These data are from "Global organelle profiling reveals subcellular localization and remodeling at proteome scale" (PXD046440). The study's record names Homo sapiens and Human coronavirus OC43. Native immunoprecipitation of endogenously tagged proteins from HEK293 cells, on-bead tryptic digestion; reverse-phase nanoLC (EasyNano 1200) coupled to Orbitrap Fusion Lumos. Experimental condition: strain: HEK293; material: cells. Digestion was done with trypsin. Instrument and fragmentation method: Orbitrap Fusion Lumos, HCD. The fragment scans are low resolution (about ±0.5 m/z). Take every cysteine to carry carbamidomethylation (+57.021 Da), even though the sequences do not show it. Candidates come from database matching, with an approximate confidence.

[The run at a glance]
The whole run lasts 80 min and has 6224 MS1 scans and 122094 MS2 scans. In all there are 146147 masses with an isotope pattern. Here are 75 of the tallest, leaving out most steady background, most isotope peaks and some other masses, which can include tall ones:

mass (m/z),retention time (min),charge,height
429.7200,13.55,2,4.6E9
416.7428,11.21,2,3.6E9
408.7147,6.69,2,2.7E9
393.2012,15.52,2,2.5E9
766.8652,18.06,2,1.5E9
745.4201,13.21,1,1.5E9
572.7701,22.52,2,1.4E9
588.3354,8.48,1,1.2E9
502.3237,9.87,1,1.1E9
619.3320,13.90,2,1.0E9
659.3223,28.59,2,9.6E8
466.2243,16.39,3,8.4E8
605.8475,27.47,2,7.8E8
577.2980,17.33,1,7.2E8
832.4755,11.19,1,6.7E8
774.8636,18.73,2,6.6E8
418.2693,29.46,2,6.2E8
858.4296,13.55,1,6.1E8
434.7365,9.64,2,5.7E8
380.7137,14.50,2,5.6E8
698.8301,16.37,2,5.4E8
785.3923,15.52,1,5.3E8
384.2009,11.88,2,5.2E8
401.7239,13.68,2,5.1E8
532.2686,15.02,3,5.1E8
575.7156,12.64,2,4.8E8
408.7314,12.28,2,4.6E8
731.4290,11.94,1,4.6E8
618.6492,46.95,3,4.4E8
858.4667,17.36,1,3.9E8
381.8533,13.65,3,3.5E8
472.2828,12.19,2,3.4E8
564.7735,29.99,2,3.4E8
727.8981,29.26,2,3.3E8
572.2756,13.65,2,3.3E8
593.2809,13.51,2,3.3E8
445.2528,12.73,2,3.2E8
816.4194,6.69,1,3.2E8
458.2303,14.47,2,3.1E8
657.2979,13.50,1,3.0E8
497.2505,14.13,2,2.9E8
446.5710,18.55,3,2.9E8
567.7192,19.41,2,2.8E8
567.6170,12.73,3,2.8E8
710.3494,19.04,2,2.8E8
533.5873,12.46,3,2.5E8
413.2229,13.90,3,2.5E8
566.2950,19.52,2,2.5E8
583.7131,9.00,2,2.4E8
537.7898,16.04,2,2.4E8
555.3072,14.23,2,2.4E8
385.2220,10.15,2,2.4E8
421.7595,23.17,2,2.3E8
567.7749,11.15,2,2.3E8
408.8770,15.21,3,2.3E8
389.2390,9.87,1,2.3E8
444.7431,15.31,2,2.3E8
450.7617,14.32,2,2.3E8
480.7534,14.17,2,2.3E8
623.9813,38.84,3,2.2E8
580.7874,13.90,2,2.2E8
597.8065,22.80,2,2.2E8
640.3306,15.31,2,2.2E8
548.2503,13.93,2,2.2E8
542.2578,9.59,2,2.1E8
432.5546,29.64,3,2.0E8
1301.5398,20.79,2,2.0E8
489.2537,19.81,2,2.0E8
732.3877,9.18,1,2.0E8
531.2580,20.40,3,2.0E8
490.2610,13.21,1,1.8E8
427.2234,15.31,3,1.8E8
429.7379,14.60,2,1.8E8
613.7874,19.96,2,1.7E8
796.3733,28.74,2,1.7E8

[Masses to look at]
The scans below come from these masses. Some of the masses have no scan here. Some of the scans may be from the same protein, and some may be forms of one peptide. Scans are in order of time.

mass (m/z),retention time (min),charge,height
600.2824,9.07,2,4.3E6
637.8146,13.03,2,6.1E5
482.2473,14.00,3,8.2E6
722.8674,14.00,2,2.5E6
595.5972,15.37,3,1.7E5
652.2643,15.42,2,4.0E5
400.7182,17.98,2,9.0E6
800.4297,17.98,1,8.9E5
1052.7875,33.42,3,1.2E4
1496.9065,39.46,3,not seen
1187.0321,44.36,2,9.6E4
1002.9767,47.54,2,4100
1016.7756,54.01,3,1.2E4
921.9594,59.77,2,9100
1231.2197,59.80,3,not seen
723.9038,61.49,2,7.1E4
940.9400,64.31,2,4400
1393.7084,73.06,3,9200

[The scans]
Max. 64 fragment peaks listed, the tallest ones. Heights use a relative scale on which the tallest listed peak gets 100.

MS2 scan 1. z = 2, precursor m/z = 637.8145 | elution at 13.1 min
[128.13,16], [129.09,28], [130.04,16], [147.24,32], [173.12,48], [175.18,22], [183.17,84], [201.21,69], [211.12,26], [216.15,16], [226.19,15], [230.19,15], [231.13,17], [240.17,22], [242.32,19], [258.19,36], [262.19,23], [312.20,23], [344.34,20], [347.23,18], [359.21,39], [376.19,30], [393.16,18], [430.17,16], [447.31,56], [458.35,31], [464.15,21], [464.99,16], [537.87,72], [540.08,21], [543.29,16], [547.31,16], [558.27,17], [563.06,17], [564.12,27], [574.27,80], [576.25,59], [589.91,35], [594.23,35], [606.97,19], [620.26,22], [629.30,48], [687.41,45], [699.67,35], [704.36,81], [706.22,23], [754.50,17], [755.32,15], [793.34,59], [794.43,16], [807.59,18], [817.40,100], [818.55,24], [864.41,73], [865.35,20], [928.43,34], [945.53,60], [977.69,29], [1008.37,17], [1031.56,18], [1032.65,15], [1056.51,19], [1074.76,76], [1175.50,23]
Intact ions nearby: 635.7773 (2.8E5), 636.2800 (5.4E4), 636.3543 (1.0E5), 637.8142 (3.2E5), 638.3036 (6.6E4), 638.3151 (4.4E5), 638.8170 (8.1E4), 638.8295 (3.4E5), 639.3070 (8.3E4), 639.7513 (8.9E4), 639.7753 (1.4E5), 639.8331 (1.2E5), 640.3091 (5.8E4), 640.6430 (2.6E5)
Annotated peaks:
y1-H2O: 129.09
y1: 147.24
a2: 173.12
b2-H2O: 183.17
b2: 201.21
y2: 262.19
b3-H2O: 312.20
y3: 376.19
y4: 447.31
b4: 458.35
y9²⁺: 537.87
y5: 576.25
y6: 704.36
y7: 817.40
y7 iso1: 818.55
y8: 945.53
y9: 1074.76
y10: 1175.50
Candidate peptides: {"VTEQIQEANDK": "99%"}

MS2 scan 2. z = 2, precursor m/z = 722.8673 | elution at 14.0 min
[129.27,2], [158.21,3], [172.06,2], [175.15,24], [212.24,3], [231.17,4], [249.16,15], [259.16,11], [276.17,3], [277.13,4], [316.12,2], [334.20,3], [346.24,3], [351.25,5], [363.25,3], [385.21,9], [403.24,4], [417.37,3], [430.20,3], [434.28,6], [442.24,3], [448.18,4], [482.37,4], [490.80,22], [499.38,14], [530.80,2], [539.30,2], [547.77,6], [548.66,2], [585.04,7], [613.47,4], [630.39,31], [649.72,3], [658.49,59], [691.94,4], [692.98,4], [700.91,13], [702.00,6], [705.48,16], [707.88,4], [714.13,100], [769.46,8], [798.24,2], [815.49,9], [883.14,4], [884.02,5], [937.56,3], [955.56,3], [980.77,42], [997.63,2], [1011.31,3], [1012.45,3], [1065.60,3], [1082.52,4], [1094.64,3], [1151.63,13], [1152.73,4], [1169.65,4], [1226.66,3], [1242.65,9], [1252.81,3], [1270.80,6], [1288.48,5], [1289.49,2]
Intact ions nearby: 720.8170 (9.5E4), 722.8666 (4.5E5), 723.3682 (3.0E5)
Annotated peaks:
y1-NH3: 158.21
y1: 175.15
a2: 249.16
b2-H2O or y2-NH3: 259.16
y2: 276.17
b2: 277.13
b3-H2O: 316.12
b3: 334.20
y3-NH3: 346.24
y3: 363.25
b4-H2O: 430.20
y4: 434.28
b4: 448.18
y9²⁺: 499.38
y6-NH3: 613.47
y6: 630.39
y12²⁺: 658.49
p-H2O²⁺: 714.13
y7-NH3: 769.46
b7: 815.49
y9: 997.63
b10-NH3: 1065.60
b10: 1082.52
y10-NH3: 1094.64
b11-H2O or y11-NH3: 1151.63
b11: 1169.65
a12: 1242.65
b12: 1270.80
Candidate peptides: {"EFGNPNRPVASTR": "99%"}

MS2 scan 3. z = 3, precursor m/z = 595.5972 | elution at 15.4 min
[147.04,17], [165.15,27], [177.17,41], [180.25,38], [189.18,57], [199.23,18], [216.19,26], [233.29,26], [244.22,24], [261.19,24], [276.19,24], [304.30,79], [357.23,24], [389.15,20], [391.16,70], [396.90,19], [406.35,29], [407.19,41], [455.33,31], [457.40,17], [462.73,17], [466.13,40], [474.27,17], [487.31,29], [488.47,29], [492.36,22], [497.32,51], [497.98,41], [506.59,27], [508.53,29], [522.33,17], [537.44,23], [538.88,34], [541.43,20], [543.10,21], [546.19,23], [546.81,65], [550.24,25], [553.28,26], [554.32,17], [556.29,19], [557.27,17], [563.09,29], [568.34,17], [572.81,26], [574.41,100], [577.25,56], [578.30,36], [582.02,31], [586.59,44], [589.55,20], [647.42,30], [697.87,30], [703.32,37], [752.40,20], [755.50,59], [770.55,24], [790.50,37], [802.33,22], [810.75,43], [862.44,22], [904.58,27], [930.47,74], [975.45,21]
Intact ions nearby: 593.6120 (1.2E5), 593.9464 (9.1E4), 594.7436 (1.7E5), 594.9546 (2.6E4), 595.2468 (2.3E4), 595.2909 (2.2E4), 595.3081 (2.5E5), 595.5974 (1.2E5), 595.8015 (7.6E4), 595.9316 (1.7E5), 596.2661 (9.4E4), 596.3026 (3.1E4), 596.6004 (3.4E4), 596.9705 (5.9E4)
Annotated peaks:
y1: 147.04
y4²⁺: 244.22
b2: 276.19
b3: 391.16
b4-H2O: 474.27
y4: 487.31
b4: 492.36
y14³⁺: 546.81
y5-H2O: 556.29
y5: 574.41
y10²⁺: 582.02
y11²⁺: 647.42
y12²⁺: 697.87
y6: 703.32
b6: 752.40
y13²⁺: 755.50
y7: 790.50
y8: 904.58
Candidate peptides: {"M[+15.9949]QDTMEENSESALRK": "99%"}

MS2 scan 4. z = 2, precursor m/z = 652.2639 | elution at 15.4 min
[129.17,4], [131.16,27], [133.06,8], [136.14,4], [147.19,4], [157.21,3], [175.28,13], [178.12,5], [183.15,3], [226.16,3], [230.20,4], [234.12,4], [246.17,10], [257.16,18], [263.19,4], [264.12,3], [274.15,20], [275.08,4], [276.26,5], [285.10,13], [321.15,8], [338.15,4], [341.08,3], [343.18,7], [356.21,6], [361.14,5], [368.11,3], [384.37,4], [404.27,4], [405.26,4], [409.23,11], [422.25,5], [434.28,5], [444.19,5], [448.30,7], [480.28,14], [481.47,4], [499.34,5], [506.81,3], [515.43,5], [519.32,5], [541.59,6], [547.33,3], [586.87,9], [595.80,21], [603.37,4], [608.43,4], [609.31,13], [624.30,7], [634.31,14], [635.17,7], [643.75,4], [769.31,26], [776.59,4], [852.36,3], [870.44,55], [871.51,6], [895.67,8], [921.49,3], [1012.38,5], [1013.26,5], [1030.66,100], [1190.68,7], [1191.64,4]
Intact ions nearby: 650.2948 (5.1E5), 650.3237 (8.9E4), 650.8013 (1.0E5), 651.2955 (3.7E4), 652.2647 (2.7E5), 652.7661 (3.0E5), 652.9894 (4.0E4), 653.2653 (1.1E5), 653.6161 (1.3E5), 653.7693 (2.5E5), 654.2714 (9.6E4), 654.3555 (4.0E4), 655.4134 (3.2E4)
Annotated peaks:
imm. Y: 136.14
y1-H2O: 157.21
y1: 175.28
a2: 246.17
b2-NH3: 257.16
b2: 274.15
y2-NH3: 321.15
y2: 338.15
y3: 409.23
b3: 434.28
y4: 480.28
y4 iso1: 481.47
y9-H2O²⁺: 586.87
y9²⁺: 595.80
y5: 609.31
y6: 769.31
y7-H2O: 852.36
y7: 870.44
y7 iso1: 871.51
y8-H2O: 1012.38
y8: 1030.66
Candidate peptides: {"LCCTCEAAYR": "99%"}

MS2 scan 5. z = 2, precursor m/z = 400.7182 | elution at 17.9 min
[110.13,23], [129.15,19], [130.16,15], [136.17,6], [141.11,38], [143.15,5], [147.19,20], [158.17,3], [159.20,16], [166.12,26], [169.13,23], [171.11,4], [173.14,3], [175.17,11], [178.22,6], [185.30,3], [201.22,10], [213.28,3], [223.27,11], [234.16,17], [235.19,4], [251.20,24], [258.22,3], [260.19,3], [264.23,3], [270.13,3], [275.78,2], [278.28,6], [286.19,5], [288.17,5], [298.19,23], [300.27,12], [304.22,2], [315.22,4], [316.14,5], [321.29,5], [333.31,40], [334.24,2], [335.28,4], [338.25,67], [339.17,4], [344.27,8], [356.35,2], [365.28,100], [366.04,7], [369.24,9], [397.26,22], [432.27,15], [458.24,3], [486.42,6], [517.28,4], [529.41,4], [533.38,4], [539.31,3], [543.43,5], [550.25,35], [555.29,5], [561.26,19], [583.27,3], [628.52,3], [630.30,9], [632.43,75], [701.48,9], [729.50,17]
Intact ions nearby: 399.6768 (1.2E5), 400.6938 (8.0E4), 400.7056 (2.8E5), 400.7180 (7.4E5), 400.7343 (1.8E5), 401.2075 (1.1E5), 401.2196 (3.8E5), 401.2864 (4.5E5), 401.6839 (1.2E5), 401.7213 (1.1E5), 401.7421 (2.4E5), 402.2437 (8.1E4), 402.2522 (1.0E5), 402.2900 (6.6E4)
Annotated peaks:
y1-H2O: 129.15
a2: 141.11
y1: 147.19
imm. W: 159.20
b2: 169.13
y2-H2O: 315.22
y2: 333.31
y6²⁺: 365.28
b4: 369.24
y3: 432.27
y4-H2O: 543.43
y4: 561.26
y5: 632.43
y6: 729.50
Candidate peptides: {"APAEVWK": "99%"}

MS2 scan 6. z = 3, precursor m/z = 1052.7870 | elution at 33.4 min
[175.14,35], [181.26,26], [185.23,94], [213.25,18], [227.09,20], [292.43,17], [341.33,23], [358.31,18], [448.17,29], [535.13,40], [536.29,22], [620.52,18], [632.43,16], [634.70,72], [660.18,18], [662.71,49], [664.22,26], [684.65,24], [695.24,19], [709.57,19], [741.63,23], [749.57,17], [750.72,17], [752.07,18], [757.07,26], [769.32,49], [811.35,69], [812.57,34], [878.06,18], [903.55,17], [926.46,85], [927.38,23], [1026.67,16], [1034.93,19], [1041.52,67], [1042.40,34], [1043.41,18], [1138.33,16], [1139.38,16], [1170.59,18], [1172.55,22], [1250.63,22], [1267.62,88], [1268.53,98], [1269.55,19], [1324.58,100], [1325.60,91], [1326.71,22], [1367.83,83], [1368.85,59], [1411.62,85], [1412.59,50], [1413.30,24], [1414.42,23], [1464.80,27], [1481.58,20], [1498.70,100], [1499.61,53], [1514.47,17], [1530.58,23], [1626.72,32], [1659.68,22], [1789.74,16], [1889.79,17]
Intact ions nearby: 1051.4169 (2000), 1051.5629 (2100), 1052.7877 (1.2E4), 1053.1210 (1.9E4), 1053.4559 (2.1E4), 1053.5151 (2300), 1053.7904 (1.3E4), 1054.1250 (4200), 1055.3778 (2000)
Annotated peaks:
y1: 175.14
a2: 185.23
b2: 213.25
b3: 341.33
y3: 448.17
y4: 535.13
b5: 632.43
y11²⁺: 662.71
y5: 664.22
b12²⁺: 684.65
b13-H2O²⁺: 757.07
b6: 769.32
y6: 811.35
y7: 926.46
y7 iso1: 927.38
y8: 1041.52
y8 iso1: 1042.40
y9: 1170.59
y10-NH3: 1250.63
y10: 1267.62
y11: 1324.58
y11 iso1: 1325.60
b12: 1367.83
b12 iso1: 1368.85
y12: 1411.62
y12 iso1: 1412.59
y13-NH3: 1481.58
y13: 1498.70
y13 iso1: 1499.61
b13: 1530.58
y14: 1626.72
y15: 1789.74
b17: 1889.79
Candidate peptides: {"IVQQYHPSNNGEYQSSGPEDDFESCLR": "99%"}

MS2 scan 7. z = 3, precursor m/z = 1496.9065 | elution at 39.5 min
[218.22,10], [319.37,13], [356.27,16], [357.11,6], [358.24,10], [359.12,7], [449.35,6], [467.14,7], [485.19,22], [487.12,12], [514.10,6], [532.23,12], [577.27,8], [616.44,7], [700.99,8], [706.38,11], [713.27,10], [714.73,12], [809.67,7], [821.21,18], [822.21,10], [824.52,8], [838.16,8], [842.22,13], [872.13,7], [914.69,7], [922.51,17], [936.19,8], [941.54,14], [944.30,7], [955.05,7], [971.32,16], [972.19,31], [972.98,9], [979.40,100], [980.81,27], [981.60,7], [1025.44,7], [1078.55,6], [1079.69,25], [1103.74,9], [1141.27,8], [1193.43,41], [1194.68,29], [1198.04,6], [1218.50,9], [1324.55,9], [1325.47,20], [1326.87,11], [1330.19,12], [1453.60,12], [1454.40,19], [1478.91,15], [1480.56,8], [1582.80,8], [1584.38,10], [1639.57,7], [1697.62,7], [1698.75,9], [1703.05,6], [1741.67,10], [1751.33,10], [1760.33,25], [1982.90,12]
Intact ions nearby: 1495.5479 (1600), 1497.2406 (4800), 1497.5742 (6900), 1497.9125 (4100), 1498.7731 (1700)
Annotated peaks:
b3: 358.24
y4: 449.35
b4: 487.12
b6: 713.27
b7: 842.22
b16²⁺: 922.51
b8: 971.32
y11: 1194.68
y12: 1325.47
b25²⁺: 1453.60
y13: 1454.40
b13-H2O: 1480.56
b27²⁺: 1582.80
y15: 1698.75
Candidate peptides: {"VEEEPEEEPEETAEDTTEDTEQDEDEEMDVGTDEEEETA": "90%"}

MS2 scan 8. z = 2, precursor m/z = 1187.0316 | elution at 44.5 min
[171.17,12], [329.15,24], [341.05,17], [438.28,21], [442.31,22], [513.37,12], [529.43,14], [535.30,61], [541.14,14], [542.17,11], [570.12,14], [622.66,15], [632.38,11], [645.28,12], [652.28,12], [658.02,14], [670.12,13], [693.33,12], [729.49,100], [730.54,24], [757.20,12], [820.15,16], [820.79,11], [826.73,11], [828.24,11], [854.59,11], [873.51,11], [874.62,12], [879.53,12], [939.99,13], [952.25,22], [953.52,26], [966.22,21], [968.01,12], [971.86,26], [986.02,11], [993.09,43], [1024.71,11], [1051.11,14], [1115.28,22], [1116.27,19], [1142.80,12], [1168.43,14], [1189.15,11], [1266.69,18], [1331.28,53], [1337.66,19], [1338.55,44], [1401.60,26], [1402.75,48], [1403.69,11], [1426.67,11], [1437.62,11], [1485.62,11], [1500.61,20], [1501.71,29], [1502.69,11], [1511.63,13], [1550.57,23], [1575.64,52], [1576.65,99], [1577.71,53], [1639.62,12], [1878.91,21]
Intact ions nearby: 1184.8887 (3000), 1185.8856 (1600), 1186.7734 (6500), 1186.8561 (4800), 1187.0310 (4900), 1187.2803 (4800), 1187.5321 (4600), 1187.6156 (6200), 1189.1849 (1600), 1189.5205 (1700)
Annotated peaks:
b6-H2O: 670.12
y8: 952.25
b9-H2O: 953.52
y9: 1115.28
y9 iso1: 1116.27
y12: 1401.60
b13-H2O: 1402.75
b13-H2O iso1: 1403.69
y13: 1500.61
Candidate peptides: {"LTESPCALVASQYGWSGNM[+15.9949]ER picked at isotope +1": "25%", "LTESPCALVASQ[+0.9840]YGWSGNM[+15.9949]ER": "25%", "LTESPCALVASQYGWSGN[+0.9840]M[+15.9949]ER": "10%", "something else": "40%"}

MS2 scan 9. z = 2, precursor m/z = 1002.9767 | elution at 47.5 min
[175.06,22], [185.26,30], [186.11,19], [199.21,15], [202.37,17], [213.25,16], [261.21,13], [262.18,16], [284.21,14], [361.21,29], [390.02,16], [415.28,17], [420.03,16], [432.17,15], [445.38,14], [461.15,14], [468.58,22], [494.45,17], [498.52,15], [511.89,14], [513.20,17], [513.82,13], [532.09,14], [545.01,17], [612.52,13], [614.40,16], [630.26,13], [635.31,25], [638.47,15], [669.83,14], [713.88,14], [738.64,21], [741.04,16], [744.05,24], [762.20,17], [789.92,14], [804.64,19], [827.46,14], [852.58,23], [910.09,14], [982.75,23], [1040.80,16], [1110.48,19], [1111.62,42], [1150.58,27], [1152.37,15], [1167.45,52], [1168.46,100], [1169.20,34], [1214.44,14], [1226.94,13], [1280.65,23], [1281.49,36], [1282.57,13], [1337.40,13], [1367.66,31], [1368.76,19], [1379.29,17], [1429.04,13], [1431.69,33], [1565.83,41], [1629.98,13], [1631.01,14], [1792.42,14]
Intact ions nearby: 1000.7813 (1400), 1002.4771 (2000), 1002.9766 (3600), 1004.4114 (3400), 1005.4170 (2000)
Annotated peaks:
y1: 175.06
a2: 185.26
b2: 213.25
y2: 361.21
b4-H2O: 445.38
y5: 738.64
y6: 852.58
y8: 1110.48
y9-NH3: 1150.58
b10: 1152.37
y9: 1167.45
y10: 1280.65
b12: 1367.66
b12 iso1: 1368.76
Candidate peptides: {"VLYSNM[+15.9949]LGEENTYLWR picked at isotope +1": "45%", "VLYSN[+0.9840]M[+15.9949]LGEENTYLWR": "30%", "VLYSNM[+15.9949]LGEEN[+0.9840]TYLWR": "10%", "something else": "15%"}

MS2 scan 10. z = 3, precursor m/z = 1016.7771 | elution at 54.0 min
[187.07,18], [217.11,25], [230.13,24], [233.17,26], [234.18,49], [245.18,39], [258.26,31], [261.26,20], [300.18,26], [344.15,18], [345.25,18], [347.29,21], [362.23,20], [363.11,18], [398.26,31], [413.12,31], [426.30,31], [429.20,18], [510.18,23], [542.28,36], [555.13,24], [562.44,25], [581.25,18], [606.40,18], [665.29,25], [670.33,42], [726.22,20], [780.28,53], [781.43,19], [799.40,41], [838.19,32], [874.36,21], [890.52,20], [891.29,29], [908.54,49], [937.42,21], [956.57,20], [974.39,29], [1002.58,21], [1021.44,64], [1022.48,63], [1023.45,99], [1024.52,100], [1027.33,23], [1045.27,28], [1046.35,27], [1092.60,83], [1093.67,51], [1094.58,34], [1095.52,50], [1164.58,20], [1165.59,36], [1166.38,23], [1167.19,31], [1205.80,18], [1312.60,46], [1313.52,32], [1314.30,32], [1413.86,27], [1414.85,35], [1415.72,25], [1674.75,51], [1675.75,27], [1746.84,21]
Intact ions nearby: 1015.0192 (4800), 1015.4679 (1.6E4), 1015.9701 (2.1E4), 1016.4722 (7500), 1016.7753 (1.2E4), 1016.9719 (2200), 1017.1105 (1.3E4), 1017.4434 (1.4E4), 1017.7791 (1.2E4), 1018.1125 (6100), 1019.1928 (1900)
Annotated peaks:
b2: 187.07
y2-NH3: 217.11
y2: 234.18
b3: 300.18
y3: 347.29
b4: 429.20
y6: 665.29
y7: 780.28
y7 iso1: 781.43
y16²⁺: 874.36
y8-H2O: 890.52
y8: 908.54
b9: 974.39
y18²⁺: 1002.58
y9: 1021.44
b10-H2O: 1027.33
b10: 1045.27
y10: 1092.60
y10 iso1: 1093.67
y11: 1205.80
y16: 1746.84
Candidate peptides: {"DAIEEDDEGAPCPAEDELALQDNGFLSK": "99%"}

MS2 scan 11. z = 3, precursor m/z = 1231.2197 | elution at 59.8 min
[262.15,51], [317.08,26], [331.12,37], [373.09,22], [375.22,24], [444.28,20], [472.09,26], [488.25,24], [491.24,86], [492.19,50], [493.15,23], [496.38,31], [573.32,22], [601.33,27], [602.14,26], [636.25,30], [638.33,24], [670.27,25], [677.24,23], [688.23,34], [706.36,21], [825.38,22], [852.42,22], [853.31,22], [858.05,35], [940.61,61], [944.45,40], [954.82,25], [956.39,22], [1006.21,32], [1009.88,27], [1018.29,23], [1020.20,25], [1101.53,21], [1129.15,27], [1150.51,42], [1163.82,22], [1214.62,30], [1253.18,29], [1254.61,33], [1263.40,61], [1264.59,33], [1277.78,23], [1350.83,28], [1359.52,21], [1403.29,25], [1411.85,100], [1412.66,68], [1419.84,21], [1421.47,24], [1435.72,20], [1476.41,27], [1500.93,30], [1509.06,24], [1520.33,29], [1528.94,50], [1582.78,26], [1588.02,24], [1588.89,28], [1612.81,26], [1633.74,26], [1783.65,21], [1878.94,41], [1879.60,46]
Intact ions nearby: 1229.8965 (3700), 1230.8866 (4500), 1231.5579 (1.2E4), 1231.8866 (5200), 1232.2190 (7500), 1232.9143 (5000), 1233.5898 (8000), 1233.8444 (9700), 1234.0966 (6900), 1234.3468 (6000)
Annotated peaks:
b3: 262.15
b4: 375.22
y4: 491.24
y5-H2O: 601.33
b6: 636.25
y6: 706.36
b8-H2O: 852.42
b18²⁺: 956.39
b11-NH3: 1150.51
y23²⁺: 1214.62
y24²⁺: 1263.40
y27²⁺: 1411.85
y28-H2O²⁺: 1476.41
y14: 1500.93
y29²⁺: 1528.94
y18: 1878.94
Candidate peptides: {"SSSLNFSFPSLPTMGQ[+0.9840]MPGHSSDTSGLSFSQPSCK": "60%", "something else": "40%"}

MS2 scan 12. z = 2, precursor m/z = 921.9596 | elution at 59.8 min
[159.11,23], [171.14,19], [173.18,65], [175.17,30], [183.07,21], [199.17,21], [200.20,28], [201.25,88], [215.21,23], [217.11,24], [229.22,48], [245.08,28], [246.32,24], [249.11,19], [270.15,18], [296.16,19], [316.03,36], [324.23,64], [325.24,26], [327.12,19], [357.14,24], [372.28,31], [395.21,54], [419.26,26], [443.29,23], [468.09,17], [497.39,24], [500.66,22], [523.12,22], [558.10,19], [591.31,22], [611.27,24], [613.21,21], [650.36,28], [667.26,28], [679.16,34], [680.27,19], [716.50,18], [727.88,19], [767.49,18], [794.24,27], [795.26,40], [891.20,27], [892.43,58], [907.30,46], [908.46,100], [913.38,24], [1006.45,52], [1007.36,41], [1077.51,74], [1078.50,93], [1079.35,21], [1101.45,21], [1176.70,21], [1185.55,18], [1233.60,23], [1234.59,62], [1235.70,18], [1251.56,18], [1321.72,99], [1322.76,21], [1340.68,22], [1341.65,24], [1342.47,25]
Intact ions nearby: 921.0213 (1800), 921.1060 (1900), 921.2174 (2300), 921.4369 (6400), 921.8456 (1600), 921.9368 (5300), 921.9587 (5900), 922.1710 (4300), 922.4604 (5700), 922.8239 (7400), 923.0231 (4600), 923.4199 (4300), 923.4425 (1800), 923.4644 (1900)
Annotated peaks:
imm. W: 159.11
y1: 175.17
a3: 296.16
b3: 324.23
b4: 395.21
b5: 523.12
b7-NH3: 650.36
b7: 667.26
y5: 679.16
y5 iso1: 680.27
y6: 794.24
y7: 907.30
y8: 1006.45
y8 iso1: 1007.36
y9: 1077.51
y10: 1176.70
y11: 1233.60
Candidate peptides: {"[-17.0265]-QLVAQSGVAVIDCSWAR": "99%"}

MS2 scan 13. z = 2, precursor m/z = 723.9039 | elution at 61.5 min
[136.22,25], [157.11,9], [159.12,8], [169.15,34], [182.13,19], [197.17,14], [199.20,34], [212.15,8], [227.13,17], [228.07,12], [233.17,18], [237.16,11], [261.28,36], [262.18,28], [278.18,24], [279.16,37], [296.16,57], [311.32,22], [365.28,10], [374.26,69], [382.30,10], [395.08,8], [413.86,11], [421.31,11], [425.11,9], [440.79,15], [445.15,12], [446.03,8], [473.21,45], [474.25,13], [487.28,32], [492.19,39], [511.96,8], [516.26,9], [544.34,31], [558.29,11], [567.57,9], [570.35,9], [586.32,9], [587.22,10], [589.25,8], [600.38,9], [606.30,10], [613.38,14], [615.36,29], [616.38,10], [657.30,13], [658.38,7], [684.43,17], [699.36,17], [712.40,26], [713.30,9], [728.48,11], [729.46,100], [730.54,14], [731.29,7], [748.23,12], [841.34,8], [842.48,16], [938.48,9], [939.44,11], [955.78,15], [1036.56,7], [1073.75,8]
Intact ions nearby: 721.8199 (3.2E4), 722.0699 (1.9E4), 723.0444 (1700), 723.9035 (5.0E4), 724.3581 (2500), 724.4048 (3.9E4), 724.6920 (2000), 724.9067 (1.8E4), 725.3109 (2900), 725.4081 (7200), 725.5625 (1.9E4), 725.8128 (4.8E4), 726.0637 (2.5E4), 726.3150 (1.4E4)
Annotated peaks:
y1: 182.13
a2: 199.20
b2: 227.13
y2-H2O: 278.18
y2: 296.16
y3: 395.08
b4: 487.28
y4: 492.19
y5-NH3: 589.25
b5: 600.38
y5: 606.30
b6: 699.36
y7: 748.23
b8: 841.34
b9-NH3: 938.48
Candidate peptides: {"LLPYLVAANPVNY": "99%"}

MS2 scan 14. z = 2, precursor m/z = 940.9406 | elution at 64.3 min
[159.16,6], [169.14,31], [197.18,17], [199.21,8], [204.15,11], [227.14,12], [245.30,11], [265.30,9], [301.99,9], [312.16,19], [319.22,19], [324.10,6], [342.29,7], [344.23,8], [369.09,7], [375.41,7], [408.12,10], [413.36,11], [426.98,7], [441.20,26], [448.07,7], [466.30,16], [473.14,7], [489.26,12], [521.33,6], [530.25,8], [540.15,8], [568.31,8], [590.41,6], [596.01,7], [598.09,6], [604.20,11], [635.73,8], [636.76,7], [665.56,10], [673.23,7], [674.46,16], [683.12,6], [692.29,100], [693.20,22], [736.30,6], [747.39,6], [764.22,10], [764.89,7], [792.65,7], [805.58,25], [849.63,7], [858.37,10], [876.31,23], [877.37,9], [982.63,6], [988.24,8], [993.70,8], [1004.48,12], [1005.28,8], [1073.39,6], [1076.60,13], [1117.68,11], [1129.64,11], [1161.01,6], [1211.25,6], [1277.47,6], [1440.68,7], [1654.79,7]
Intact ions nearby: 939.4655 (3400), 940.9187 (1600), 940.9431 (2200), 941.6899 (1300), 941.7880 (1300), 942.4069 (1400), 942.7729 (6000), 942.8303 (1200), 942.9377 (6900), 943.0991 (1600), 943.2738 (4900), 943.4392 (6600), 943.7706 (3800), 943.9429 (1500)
Annotated peaks:
a2: 169.14
b2: 197.18
y2: 204.15
b3: 312.16
y3: 319.22
a4: 413.36
b4: 441.20
y4: 466.30
b5: 604.20
y6-H2O: 674.46
y6: 692.29
y6 iso1: 693.20
a6: 736.30
b6: 764.22
y7: 805.58
y8-H2O: 858.37
y8: 876.31
b8-NH3: 988.24
y9: 1004.48
b9: 1076.60
y10: 1117.68
y11: 1277.47
y12: 1440.68
Candidate peptides: {"PVDEYCIQALPEFDGK": "99%"}

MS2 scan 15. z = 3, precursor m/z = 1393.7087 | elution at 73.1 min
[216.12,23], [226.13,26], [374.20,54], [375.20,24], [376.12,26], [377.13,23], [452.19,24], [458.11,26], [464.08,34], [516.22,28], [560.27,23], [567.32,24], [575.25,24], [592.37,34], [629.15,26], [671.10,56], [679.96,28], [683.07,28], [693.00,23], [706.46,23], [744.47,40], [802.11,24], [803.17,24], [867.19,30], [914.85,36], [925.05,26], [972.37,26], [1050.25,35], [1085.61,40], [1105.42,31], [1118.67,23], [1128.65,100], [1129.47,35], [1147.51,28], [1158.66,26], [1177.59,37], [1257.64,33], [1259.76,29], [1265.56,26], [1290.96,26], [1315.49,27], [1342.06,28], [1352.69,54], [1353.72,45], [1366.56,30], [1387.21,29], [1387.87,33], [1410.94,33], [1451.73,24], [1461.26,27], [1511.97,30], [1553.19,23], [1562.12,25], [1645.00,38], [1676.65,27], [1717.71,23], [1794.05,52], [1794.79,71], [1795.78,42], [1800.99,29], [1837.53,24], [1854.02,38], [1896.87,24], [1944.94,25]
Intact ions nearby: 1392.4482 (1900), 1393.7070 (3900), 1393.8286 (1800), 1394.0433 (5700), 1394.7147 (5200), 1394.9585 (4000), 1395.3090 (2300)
Annotated peaks:
y3: 374.20
b4: 464.08
y10²⁺: 516.22
y5: 560.27
b5-NH3: 575.25
b5: 592.37
b11²⁺: 629.15
b12²⁺: 679.96
b16²⁺: 867.19
y20²⁺: 1050.25
y21²⁺: 1085.61
b21²⁺: 1118.67
y11: 1128.65
y11 iso1: 1129.47
b10: 1158.66
b11: 1257.64
y12: 1265.56
y13: 1352.69
y13 iso1: 1353.72
y27²⁺: 1410.94
y14: 1451.73
y28²⁺: 1461.26
y34²⁺: 1794.05
b34-H2O²⁺: 1800.99
Candidate peptides: {"SECSKPEQLVVTFVAGYIAGVFCAIVSHPADSVVSVLNK picked at isotope +1": "90%"}

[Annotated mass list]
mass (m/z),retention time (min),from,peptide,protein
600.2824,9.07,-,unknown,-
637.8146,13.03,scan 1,VTEQIQEANDK,CPAP
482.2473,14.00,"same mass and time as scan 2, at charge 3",EFGNPNRPVASTR,TSR3
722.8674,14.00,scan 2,EFGNPNRPVASTR,TSR3
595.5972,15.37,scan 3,M[+15.9949]QDTMEENSESALRK,PTPN2
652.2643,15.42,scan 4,LCCTCEAAYR,ZFYVE27
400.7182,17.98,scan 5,APAEVWK,TSR3
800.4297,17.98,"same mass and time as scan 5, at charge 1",APAEVWK,TSR3
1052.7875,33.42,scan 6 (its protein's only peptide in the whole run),IVQQYHPSNNGEYQSSGPEDDFESCLR,AP1AR (rests on one peptide)
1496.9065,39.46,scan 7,VEEEPEEEPEETAEDTTEDTEQDEDEEMDVGTDEEEETA,HSP90B1
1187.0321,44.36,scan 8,LTESPCALVASQYGWSGNM[+15.9949]ER picked at isotope +1 (only a guess),"HSP90B1, if the peptide is right"
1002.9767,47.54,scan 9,VLYSNM[+15.9949]LGEENTYLWR picked at isotope +1 (modification uncertain),SLC25A3
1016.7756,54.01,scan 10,DAIEEDDEGAPCPAEDELALQDNGFLSK,a variant or close relative of ZFYVE27
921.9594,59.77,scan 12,[-17.0265]-QLVAQSGVAVIDCSWAR,TSR3
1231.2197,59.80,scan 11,SSSLNFSFPSLPTMGQ[+0.9840]MPGHSSDTSGLSFSQPSCK (uncertain),"CCNT1, if the peptide is right"
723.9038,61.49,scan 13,LLPYLVAANPVNY,TSR3
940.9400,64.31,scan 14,PVDEYCIQALPEFDGK,HSP90B1
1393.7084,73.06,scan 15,SECSKPEQLVVTFVAGYIAGVFCAIVSHPADSVVSVLNK picked at isotope +1,SLC25A3

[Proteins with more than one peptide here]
- Scans 2, 5, 12 and 13: 4 peptides of 18S rRNA aminocarboxypropyltransferase (TSR3, Q9UJK0). These scans cover residues 112-128, 144-156, 244-256 and 298-304 of its 312 residues.
- Scans 4 and 10: 2 peptides of Protrudin (ZFYVE27, Q5T4F4) or of its close relatives.
- Scans 7 and 14: 2 peptides of Endoplasmin (HSP90B1, P14625). These scans cover residues 571-586 and 755-793 of its 803 residues. Scan 8 may belong here too.
- Scans 9 and 15: 2 peptides of Solute carrier family 25 member 3 (SLC25A3, Q00325). These scans cover residues 146-161 and 255-293 of its 362 residues.